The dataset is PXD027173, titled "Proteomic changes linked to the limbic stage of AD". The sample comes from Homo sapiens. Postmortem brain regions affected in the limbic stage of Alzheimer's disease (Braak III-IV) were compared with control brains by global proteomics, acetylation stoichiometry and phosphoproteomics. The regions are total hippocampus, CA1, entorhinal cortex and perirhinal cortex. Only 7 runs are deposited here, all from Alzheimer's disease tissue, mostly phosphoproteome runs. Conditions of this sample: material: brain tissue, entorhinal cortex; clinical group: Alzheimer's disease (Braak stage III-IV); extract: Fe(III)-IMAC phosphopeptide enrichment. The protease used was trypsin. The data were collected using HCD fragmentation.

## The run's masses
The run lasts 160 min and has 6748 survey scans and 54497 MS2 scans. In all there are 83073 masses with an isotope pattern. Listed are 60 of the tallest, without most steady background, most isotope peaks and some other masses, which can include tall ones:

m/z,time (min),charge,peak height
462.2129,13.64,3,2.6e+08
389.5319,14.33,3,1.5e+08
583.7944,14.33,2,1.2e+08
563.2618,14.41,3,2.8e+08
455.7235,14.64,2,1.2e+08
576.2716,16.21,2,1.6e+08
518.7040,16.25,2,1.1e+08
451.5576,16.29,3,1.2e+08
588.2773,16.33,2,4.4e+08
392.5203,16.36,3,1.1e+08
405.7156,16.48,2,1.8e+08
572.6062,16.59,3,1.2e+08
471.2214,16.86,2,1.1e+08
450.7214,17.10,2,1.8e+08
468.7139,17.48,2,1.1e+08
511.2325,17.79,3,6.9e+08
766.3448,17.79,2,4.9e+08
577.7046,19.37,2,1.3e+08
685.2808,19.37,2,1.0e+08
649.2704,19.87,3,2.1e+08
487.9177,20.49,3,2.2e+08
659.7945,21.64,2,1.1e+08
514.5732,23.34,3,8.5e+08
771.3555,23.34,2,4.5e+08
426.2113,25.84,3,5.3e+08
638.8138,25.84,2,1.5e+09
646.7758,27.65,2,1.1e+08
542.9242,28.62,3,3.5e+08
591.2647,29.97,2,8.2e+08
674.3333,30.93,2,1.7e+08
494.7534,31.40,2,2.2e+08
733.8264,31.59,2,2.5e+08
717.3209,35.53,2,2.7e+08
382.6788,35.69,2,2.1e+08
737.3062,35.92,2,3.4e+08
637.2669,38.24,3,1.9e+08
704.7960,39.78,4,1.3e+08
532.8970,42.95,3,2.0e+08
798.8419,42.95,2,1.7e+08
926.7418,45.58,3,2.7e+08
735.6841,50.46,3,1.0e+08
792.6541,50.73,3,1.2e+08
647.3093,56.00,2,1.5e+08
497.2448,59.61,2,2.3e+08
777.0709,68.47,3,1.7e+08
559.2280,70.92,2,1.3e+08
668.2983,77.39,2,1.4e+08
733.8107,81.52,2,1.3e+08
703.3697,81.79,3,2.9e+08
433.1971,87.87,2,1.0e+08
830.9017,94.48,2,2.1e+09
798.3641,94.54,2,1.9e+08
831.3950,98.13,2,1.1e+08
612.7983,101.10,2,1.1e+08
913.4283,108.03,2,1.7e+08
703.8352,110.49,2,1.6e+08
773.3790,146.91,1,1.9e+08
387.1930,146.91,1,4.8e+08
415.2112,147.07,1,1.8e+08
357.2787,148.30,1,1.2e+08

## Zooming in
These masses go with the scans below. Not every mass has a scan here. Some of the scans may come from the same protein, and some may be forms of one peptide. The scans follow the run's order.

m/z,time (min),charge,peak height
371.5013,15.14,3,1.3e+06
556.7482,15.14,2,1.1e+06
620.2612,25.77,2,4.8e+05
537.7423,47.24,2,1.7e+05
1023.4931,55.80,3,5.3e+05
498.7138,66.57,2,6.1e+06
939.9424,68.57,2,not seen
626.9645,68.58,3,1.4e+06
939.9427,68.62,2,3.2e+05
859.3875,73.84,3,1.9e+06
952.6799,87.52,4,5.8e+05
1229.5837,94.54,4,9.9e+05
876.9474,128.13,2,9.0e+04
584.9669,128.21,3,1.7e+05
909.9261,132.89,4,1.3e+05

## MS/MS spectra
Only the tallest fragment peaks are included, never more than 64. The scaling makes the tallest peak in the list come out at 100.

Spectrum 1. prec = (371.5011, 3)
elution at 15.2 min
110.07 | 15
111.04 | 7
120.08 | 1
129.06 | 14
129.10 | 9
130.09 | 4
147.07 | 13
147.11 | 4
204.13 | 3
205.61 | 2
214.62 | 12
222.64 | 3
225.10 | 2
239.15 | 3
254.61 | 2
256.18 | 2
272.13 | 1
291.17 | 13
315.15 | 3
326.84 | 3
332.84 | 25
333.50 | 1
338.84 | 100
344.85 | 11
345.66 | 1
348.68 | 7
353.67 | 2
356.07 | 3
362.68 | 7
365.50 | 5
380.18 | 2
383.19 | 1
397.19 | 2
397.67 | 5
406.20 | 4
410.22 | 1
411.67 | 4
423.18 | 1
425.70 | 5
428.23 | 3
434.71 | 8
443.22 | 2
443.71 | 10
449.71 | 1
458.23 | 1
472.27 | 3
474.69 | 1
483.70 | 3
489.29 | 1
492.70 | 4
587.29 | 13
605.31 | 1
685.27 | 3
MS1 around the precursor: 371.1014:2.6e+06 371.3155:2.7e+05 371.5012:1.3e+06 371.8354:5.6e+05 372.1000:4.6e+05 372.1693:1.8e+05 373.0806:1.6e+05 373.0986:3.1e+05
Sequence: VRS[Phospho]FDHSGK
Certainty: 0.99
Other candidates: none
Matched peaks: 110.07 [imm(H)], 120.08 [imm(F)], 129.10 [y1-H2O], 130.09 [y1-NH3], 147.11 [y1], 204.13 [y2], 205.61 [y4-H2O²⁺], 214.62 [y4²⁺], 225.10 [HS internal], 239.15 [b2-NH3], 256.18 [b2], 272.13 [y5²⁺], 291.17 [y3], 338.84 [parent-H3PO4³⁺], 345.66 [y6²⁺], 362.68 [b6-H3PO4²⁺], 365.50 [parent-H2O³⁺], 380.18 [y7-H3PO4²⁺], 406.20 [b7-H3PO4²⁺], 410.22 [y4-H2O], 411.67 [b6²⁺], 423.18 [b3], 428.23 [y4], 434.71 [b8-H3PO4²⁺], 458.23 [y8-H3PO4²⁺], 472.27 [b4-H3PO4], 474.69 [b8-H2O²⁺], 483.70 [b8²⁺], 587.29 [b5-H3PO4], 685.27 [b5]

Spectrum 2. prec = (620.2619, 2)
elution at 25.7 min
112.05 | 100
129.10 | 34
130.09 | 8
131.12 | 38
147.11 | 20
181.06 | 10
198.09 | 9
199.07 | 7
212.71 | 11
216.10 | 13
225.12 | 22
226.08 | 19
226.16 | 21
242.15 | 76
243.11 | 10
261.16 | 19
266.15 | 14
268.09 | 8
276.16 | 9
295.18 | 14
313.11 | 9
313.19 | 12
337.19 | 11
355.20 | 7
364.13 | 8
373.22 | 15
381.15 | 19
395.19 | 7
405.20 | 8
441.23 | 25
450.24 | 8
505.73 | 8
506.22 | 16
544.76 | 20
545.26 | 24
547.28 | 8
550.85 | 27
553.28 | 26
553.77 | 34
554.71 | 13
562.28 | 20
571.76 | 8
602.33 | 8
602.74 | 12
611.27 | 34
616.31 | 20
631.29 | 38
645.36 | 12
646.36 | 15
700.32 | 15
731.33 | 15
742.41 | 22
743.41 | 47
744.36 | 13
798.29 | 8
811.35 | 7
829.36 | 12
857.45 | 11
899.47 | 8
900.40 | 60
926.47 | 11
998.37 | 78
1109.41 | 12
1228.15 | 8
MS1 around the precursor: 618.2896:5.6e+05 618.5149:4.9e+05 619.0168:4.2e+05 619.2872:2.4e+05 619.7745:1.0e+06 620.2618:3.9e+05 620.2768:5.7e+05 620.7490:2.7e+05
Sequence: LQAES[Phospho]PEEEK
Certainty: 0.99
Other candidates: none
Matched peaks: 129.10 [y1-H2O], 130.09 [y1-NH3], 147.11 [y1], 225.12 [b2-NH3], 242.15 [b2], 276.16 [y2], 295.18 [b3-H2O], 313.19 [b3], 405.20 [y3], 554.71 [y9-H2O²⁺], 631.29 [y5], 700.32 [y6-H3PO4], 798.29 [y6], 829.36 [y7-H3PO4], 900.40 [y8-H3PO4], 998.37 [y8], 1109.41 [y9-NH3]

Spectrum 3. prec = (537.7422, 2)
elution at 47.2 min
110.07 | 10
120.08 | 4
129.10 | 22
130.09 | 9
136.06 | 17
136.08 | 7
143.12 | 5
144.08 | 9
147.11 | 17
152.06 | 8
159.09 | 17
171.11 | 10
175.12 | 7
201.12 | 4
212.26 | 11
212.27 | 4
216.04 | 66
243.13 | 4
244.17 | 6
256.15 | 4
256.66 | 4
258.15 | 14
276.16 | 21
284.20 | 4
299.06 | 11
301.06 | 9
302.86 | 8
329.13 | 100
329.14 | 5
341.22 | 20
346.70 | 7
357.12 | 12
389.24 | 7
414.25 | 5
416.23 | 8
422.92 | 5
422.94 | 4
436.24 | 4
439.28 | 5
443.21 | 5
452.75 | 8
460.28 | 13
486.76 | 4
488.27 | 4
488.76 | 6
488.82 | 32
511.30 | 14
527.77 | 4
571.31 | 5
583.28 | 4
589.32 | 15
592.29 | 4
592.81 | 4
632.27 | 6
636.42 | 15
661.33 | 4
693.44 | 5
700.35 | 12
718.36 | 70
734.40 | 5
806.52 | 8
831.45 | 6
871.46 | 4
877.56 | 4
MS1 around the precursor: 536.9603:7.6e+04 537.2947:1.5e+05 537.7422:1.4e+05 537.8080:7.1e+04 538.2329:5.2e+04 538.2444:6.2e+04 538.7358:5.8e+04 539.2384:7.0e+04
Sequence: Y[Phospho]IEEAIEK
Certainty: 0.99
Other candidates: none
Matched peaks: 129.10 [y1-H2O], 130.09 [y1-NH3], 136.08 [imm(Y)], 147.11 [y1], 216.04 [a1], 243.13 [IE internal], 258.15 [y2-H2O], 276.16 [y2], 329.13 [a2], 357.12 [b2], 389.24 [y3], 416.23 [y7²⁺], 443.21 [IEEA internal], 460.28 [y4], 571.31 [y5-H2O], 589.32 [y5], 700.35 [y6-H2O], 718.36 [y6], 831.45 [y7]

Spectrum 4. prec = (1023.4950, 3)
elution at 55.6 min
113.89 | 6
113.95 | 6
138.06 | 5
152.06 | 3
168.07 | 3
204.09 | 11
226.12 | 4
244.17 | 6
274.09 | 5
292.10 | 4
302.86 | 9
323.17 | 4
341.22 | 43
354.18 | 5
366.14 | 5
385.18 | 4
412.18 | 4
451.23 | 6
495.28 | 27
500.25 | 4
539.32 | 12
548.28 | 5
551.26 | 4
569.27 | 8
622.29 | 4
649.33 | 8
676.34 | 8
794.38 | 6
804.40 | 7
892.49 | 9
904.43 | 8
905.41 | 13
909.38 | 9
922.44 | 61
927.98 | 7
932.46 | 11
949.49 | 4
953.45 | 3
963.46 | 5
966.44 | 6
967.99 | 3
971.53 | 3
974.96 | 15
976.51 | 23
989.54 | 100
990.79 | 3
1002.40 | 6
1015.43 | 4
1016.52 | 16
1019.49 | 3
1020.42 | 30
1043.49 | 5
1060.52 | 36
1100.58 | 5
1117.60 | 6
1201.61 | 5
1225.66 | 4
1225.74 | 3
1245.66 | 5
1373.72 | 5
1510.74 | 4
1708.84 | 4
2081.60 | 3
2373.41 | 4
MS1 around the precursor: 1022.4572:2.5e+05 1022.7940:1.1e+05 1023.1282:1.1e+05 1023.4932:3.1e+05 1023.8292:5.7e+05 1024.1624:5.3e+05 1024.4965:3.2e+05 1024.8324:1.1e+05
Sequence: GSGVAQS[Phospho]PQQPPPQQQQQQPPQQPTPPK
Certainty: 0.98
Other candidates: none
Matched peaks: 226.12 [PQ internal], 244.17 [y2], 323.17 [QPP internal], 341.22 [y3], 354.18 [b5-H2O], 385.18 [QQQ internal], 451.23 [PQQP internal], 495.28 [y9²⁺], 500.25 [b6], 539.32 [y5], 548.28 [PQQPP internal], 569.27 [b7-H3PO4], 649.33 [PPQQPT internal], 676.34 [PPPQQQ internal], 794.38 [b9-H3PO4], 892.49 [y8], 922.44 [b10-H3PO4], 927.98 [y16²⁺], 967.99 [y17-NH3²⁺], 971.53 [y9-H2O], 976.51 [y17²⁺], 989.54 [y9], 1002.40 [b10-H2O], 1016.52 [y18-NH3²⁺], 1019.49 [b11-H3PO4], 1020.42 [b10], 1100.58 [y10-NH3], 1117.60 [y10], 1201.61 [y21²⁺], 1245.66 [y11], 1373.72 [y12]

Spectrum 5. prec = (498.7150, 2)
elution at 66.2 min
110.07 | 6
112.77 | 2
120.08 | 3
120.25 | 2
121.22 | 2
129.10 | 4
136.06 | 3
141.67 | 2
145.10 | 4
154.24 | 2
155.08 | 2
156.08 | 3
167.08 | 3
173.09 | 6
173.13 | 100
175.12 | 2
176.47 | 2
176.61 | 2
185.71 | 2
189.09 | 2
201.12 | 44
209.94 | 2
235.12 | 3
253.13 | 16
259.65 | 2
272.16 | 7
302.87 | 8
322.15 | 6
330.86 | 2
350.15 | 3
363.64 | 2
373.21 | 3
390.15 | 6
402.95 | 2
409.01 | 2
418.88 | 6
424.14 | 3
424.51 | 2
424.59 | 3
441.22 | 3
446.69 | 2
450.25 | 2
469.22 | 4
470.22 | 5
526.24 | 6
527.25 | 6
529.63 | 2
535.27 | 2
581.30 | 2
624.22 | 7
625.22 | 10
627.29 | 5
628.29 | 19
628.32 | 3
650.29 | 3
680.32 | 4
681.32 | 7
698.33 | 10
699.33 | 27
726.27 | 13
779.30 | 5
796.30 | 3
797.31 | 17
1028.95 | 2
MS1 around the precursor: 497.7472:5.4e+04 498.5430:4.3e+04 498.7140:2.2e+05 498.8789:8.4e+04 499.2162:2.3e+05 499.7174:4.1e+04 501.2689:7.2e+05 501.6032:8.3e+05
Sequence: SLATGFS[Phospho]PH
Certainty: 0.99
Other candidates: none
Matched peaks: 110.07 [imm(H)], 120.08 [imm(F)], 145.10 [AT-CO internal], 155.08 [AT-H2O internal], 156.08 [y1], 173.09 [AT internal], 173.13 [a2], 201.12 [b2], 235.12 [y2-H2O], 253.13 [y2], 272.16 [b3], 322.15 [y3-H3PO4], 373.21 [b4], 469.22 [y4-H3PO4], 526.24 [y5-H3PO4], 624.22 [y5], 627.29 [y6-H3PO4], 698.33 [y7-H3PO4], 796.30 [y7]

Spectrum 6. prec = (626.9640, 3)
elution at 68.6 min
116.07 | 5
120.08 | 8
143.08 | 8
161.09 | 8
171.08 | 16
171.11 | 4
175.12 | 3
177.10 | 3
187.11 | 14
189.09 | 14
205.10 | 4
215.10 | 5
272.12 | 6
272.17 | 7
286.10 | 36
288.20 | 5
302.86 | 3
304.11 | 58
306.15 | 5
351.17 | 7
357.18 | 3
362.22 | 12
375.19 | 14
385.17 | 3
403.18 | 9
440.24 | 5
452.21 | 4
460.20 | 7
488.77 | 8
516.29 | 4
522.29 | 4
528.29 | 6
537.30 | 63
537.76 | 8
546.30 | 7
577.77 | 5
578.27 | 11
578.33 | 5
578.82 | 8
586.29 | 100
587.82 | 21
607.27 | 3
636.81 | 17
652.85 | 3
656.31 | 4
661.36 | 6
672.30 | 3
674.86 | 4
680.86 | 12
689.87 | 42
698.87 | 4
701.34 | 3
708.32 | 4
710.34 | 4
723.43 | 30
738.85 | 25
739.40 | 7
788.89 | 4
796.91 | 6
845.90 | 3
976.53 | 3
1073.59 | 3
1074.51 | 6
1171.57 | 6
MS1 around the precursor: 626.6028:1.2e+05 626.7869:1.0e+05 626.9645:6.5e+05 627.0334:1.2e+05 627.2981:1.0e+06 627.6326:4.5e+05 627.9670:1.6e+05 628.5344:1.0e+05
Sequence: STDVGFTPPSS[Phospho]PPTRPR
Certainty: 0.85
Other candidates: STDVGFTPPS[Phospho]SPPTRPR, probability 0.15
Matched peaks (first sequence): 120.08 [imm(F)], 161.09 [a2], 171.08 [b2-H2O], 175.12 [y1], 177.10 [GF-CO internal], 187.11 [DV-CO internal], 189.09 [b2], 205.10 [GF internal], 215.10 [DV internal], 272.12 [DVG internal], 272.17 [y2], 286.10 [b3-H2O], 304.11 [b3], 306.15 [GFT internal], 362.22 [y6²⁺], 375.19 [a4], 385.17 [b4-H2O], 403.18 [b4], 440.24 [y8-H3PO4²⁺], 460.20 [b5], 488.77 [y9-H3PO4²⁺], 537.30 [y10-H3PO4²⁺], 537.76 [y9²⁺], 577.77 [y10-NH3²⁺], 586.29 [y10²⁺], 587.82 [y11-H3PO4²⁺], 607.27 [b6], 636.81 [y11²⁺], 661.36 [y12-H3PO4²⁺], 689.87 [y13-H3PO4²⁺], 701.34 [y12-H2O²⁺], 708.32 [b7], 710.34 [y12²⁺], 723.43 [y6], 738.85 [y13²⁺], 739.40 [y14-H3PO4²⁺], 796.91 [y15-H3PO4²⁺], 845.90 [y15²⁺], 976.53 [y9-H3PO4], 1073.59 [y10-H3PO4], 1074.51 [y9], 1171.57 [y10]

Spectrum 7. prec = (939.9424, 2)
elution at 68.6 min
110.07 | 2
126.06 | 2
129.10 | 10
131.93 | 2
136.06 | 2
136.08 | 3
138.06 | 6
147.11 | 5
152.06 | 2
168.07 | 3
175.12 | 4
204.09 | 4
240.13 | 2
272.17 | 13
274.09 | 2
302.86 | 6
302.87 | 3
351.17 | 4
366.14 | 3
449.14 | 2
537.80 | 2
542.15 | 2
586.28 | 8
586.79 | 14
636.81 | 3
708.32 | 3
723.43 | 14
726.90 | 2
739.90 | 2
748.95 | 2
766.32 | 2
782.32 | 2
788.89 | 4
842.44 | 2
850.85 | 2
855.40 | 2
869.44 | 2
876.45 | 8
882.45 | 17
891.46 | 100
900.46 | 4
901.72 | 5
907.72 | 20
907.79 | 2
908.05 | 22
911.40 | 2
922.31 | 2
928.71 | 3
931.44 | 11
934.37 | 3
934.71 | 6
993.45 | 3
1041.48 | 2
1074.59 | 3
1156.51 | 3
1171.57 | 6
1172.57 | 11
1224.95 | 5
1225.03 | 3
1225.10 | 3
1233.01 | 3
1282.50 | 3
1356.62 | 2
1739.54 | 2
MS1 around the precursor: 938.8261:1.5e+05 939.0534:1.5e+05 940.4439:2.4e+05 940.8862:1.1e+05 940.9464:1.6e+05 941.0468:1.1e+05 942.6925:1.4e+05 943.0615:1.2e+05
Same neutral mass as scan 6, at another charge and at about the same time. Shared peaks include scan 6's b7, y1, y2, y6, y10, y10²⁺ and y11²⁺.
Sequence: STDVGFTPPSS[Phospho]PPTRPR
Certainty: 0.80
Other candidates: STDVGFTPPS[Phospho]SPPTRPR, probability 0.10
Matched peaks (first sequence): 175.12 [y1], 272.17 [y2], 586.28 [y10²⁺], 636.81 [y11²⁺], 708.32 [b7], 723.43 [y6], 1171.57 [y10]

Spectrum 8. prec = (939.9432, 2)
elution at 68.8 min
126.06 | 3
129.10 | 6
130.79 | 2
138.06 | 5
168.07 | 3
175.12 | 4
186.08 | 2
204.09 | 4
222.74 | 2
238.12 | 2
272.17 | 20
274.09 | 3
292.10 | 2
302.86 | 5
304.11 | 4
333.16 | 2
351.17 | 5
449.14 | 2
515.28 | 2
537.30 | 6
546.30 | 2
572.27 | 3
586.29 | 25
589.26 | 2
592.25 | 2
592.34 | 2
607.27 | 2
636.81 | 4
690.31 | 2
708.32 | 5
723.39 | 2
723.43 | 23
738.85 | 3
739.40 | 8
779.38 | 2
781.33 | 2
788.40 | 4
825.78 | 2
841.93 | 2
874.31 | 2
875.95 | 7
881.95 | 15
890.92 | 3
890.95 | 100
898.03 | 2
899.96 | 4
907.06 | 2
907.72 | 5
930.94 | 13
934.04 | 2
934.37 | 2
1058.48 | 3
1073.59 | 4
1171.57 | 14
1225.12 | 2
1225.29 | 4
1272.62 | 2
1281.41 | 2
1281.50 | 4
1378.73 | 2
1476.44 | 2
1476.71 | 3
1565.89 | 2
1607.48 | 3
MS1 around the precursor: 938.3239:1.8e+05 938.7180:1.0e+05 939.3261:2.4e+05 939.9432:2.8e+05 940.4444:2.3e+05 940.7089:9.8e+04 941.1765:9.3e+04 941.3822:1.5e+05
The same neutral mass as scan 6, in a different charge state and at about the same time. The peaks in common include scan 6's b7, y1, y2, y6, y10, y10²⁺, y11²⁺ and y13²⁺.
Sequence: STDVGFTPPSS[Phospho]PPTRPR
Certainty: 0.80
Other candidates: STDVGFTPPS[Phospho]SPPTRPR, probability 0.10
Matched peaks (first sequence): 175.12 [y1], 272.17 [y2], 304.11 [b3], 449.14 [PPSS[Phospho] internal], 537.30 [y10-H3PO4²⁺], 586.29 [y10²⁺], 589.26 [b6-H2O], 607.27 [b6], 636.81 [y11²⁺], 690.31 [b7-H2O], 708.32 [b7], 723.43 [y6], 738.85 [y13²⁺], 739.40 [y14-H3PO4²⁺], 779.38 [y14-H2O²⁺], 788.40 [y14²⁺], 890.95 [parent-H3PO4²⁺], 930.94 [parent-H2O²⁺], 1058.48 [b11-H3PO4], 1073.59 [y10-H3PO4], 1171.57 [y10], 1272.62 [y11], 1378.73 [y13-H3PO4], 1476.71 [y13]

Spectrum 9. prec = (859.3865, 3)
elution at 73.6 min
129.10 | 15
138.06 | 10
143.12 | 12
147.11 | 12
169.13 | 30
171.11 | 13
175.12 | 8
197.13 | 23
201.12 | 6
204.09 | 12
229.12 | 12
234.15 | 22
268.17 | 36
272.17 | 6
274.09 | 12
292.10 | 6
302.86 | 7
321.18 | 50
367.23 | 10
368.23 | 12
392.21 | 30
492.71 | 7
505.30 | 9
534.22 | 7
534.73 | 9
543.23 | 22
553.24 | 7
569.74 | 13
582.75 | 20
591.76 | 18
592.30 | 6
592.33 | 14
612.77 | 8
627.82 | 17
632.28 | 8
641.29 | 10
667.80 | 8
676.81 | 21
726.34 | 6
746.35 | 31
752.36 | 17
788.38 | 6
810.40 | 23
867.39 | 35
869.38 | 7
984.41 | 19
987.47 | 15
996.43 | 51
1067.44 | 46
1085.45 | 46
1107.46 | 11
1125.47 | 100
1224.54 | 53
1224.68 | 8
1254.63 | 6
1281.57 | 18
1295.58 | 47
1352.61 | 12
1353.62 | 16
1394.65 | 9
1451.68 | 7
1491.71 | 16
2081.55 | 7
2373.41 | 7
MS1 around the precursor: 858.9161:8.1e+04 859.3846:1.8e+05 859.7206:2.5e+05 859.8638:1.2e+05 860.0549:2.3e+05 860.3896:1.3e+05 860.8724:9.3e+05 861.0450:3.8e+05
Sequence: KGS[Phospho]ISSTQDTPVAVEEDC[Carbamidomethyl]SLASSK
Certainty: 0.60
Other candidates: KGSIS[Phospho]STQDTPVAVEEDC[Carbamidomethyl]SLASSK, probability 0.35
Matched peaks (first sequence): 129.10 [y1-H2O], 143.12 [VA-CO internal], 147.11 [y1], 169.13 [PV-CO internal], 171.11 [VA internal], 197.13 [PV internal], 201.12 [IS internal], 229.12 [VE internal], 234.15 [y2], 268.17 [PVA internal], 321.18 [y3], 367.23 [PVAV internal], 368.23 [b4-H3PO4], 392.21 [y4], 492.71 [b9²⁺], 505.30 [y5], 534.22 [b10-H2O²⁺], 534.73 [b10-H2O²⁺+i], 543.23 [b10²⁺], 553.24 [b5], 582.75 [b11-H2O²⁺], 591.76 [b11²⁺], 592.30 [b12-H3PO4²⁺], 592.33 [y6], 612.77 [y11²⁺], 627.82 [b13-H3PO4²⁺], 632.28 [b12-H2O²⁺], 641.29 [b12²⁺], 667.80 [b13-H2O²⁺], 676.81 [b13²⁺], 726.34 [b14²⁺], 746.35 [y14²⁺], 752.36 [y7], 867.39 [y8], 869.38 [b8], 984.41 [b9], 987.47 [b10-H3PO4], 996.43 [y9], 1067.44 [b10-H2O], 1085.45 [b10], 1107.46 [y10-H2O], 1125.47 [y10], 1224.54 [y11], 1254.63 [b13-H3PO4], 1281.57 [b12], 1295.58 [y12], 1352.61 [b13], 1353.62 [b13+i], 1394.65 [y13], 1451.68 [b14], 1491.71 [y14]

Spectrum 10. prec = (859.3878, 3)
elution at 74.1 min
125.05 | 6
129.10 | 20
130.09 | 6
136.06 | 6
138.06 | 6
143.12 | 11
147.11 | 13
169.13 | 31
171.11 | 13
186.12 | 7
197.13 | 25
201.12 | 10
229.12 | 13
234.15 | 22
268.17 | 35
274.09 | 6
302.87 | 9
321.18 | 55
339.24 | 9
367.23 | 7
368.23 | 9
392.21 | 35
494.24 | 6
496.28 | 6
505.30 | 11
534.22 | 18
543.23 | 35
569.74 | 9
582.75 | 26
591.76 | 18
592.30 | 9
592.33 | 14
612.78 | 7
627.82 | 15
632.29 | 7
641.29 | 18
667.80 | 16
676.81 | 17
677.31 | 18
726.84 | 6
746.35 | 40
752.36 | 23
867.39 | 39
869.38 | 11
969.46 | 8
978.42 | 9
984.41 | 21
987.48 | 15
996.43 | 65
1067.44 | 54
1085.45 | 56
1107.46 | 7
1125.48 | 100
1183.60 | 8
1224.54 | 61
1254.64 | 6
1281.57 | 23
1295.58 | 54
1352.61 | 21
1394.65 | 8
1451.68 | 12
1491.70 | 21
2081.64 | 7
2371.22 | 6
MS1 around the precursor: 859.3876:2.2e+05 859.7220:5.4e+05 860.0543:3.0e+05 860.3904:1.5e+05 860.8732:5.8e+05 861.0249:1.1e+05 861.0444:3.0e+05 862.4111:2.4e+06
Sequence: KGS[Phospho]ISSTQDTPVAVEEDC[Carbamidomethyl]SLASSK
Certainty: 0.40
Other candidates: KGSIS[Phospho]STQDTPVAVEEDC[Carbamidomethyl]SLASSK, probability 0.30; KGSISS[Phospho]TQDTPVAVEEDC[Carbamidomethyl]SLASSK, probability 0.20; KGSISST[Phospho]QDTPVAVEEDC[Carbamidomethyl]SLASSK, probability 0.05
Matched peaks (first sequence): 129.10 [y1-H2O], 130.09 [y1-NH3], 143.12 [VA-CO internal], 147.11 [y1], 169.13 [PV-CO internal], 171.11 [VA internal], 186.12 [b2], 197.13 [PV internal], 201.12 [IS internal], 229.12 [VE internal], 234.15 [y2], 268.17 [PVA internal], 321.18 [y3], 367.23 [PVAV internal], 368.23 [b4-H3PO4], 392.21 [y4], 494.24 [b10-H3PO4²⁺], 496.28 [PVAVE internal], 505.30 [y5], 534.22 [b10-H2O²⁺], 543.23 [b10²⁺], 582.75 [b11-H2O²⁺], 591.76 [b11²⁺], 592.30 [b12-H3PO4²⁺], 592.33 [y6], 612.78 [y11²⁺], 627.82 [b13-H3PO4²⁺], 632.29 [b12-H2O²⁺], 641.29 [b12²⁺], 667.80 [b13-H2O²⁺], 676.81 [b13²⁺], 677.31 [b13²⁺+i], 746.35 [y14²⁺], 752.36 [y7], 867.39 [y8], 869.38 [b8], 978.42 [y9-H2O], 984.41 [b9], 987.48 [b10-H3PO4], 996.43 [y9], 1067.44 [b10-H2O], 1085.45 [b10], 1107.46 [y10-H2O], 1125.48 [y10], 1183.60 [b12-H3PO4], 1224.54 [y11], 1254.64 [b13-H3PO4], 1281.57 [b12], 1295.58 [y12], 1352.61 [b13], 1394.65 [y13], 1451.68 [b14], 1491.70 [y14]

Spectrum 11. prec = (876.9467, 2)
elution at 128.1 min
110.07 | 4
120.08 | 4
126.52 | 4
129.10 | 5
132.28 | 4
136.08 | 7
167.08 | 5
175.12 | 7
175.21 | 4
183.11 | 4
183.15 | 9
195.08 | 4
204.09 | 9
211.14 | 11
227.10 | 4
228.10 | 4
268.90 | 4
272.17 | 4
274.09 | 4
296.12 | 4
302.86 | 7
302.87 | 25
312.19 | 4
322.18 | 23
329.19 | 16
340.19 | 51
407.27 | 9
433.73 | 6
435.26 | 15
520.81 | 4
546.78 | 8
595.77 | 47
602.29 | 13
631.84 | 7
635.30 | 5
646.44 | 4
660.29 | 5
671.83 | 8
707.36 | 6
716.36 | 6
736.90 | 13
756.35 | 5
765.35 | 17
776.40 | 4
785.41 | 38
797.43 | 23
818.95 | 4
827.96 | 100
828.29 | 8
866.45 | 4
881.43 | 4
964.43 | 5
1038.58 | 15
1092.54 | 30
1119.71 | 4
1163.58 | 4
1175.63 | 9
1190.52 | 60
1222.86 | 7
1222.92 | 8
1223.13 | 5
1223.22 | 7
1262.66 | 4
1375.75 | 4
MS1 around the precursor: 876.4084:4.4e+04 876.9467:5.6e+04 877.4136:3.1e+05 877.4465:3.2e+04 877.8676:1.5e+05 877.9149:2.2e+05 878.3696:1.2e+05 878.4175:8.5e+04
Sequence: LS[Phospho]PISHGNTIALFFR
Certainty: 0.99
Other candidates: none
Matched peaks: 110.07 [imm(H)], 120.08 [imm(F)], 175.12 [y1], 183.11 [b2-H3PO4], 631.84 [y11²⁺], 736.90 [y13²⁺], 827.96 [parent-H3PO4²⁺], 1038.58 [y9], 1175.63 [y10], 1262.66 [y11], 1375.75 [y12]

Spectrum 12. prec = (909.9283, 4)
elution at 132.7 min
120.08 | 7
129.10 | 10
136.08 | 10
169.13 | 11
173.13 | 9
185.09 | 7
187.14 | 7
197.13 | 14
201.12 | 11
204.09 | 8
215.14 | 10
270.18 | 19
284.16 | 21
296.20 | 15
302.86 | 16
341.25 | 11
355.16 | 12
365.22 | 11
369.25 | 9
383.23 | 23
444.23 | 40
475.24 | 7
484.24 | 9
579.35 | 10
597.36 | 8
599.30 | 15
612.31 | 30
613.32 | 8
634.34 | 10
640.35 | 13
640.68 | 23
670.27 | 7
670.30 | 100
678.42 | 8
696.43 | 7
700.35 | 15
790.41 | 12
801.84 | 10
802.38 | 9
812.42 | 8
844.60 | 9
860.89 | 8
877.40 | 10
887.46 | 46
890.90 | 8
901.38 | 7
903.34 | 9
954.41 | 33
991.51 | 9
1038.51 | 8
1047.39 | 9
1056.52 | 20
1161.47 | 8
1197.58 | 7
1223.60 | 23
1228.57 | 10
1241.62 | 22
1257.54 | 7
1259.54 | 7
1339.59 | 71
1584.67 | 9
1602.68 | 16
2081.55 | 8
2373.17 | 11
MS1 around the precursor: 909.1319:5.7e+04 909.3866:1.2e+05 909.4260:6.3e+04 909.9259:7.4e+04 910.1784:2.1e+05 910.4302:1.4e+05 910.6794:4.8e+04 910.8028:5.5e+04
Sequence: VGLVEDSPSTAGDGDDSPVVSLTVPS[Phospho]TSPPSSSGLSR
Certainty: 0.85
Other candidates: none
Matched peaks: 129.10 [a2], 169.13 [PV-CO internal], 173.13 [SL-CO internal], 185.09 [SP internal], 187.14 [LT-CO internal], 197.13 [PV internal], 201.12 [SL internal], 215.14 [LT internal], 270.18 [b3], 284.16 [SPV internal], 296.20 [PVV internal], 341.25 [a4], 369.25 [b4], 383.23 [SPVV internal], 444.23 [y9²⁺], 597.36 [PVVSLT internal], 613.32 [b6], 670.30 [y13²⁺], 700.35 [b7], 790.41 [y8], 887.46 [y9], 1038.51 [b11-H2O], 1056.52 [b11], 1228.57 [b13], 1241.62 [y13-H3PO4], 1339.59 [y13], 1584.67 [b17-H2O], 1602.68 [b17]

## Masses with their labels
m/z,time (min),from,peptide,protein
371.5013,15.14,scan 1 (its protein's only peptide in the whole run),VRS[Phospho]FDHSGK,PANK4 (rests on one peptide)
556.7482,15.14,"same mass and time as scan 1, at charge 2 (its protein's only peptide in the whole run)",VRS[Phospho]FDHSGK,PANK4 (rests on one peptide)
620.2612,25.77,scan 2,LQAES[Phospho]PEEEK,KIF21B
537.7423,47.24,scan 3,Y[Phospho]IEEAIEK,GLUL
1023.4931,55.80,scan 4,GSGVAQS[Phospho]PQQPPPQQQQQQPPQQPTPPK,PACS1
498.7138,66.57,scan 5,SLATGFS[Phospho]PH,WDFY1
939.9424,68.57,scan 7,STDVGFTPPSS[Phospho]PPTRPR (site uncertain),KIF21B
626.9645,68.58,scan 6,STDVGFTPPSS[Phospho]PPTRPR (site uncertain),KIF21B
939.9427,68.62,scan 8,STDVGFTPPSS[Phospho]PPTRPR (site uncertain),KIF21B
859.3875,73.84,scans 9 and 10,KGS[Phospho]ISSTQDTPVAVEEDC[Carbamidomethyl]SLASSK (site uncertain),PITPNM3
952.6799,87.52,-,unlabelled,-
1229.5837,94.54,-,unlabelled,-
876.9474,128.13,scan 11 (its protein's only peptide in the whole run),LS[Phospho]PISHGNTIALFFR,TCF25 (rests on one peptide)
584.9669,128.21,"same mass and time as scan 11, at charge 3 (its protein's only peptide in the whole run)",LS[Phospho]PISHGNTIALFFR,TCF25 (rests on one peptide)
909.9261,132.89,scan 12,VGLVEDSPSTAGDGDDSPVVSLTVPS[Phospho]TSPPSSSGLSR,PACS1

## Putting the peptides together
- Scans 2, 6, 7 and 8: 2 peptides of Kinesin-like protein KIF21B (KIF21B, O75037). These scans cover residues 964-973 and 1231-1247 of its 1637 residues.
- Scans 4 and 12: 2 peptides of Phosphofurin acidic cluster sorting protein 1 (PACS1, Q6VY07). These scans cover residues 22-49 and 754-790 of its 963 residues.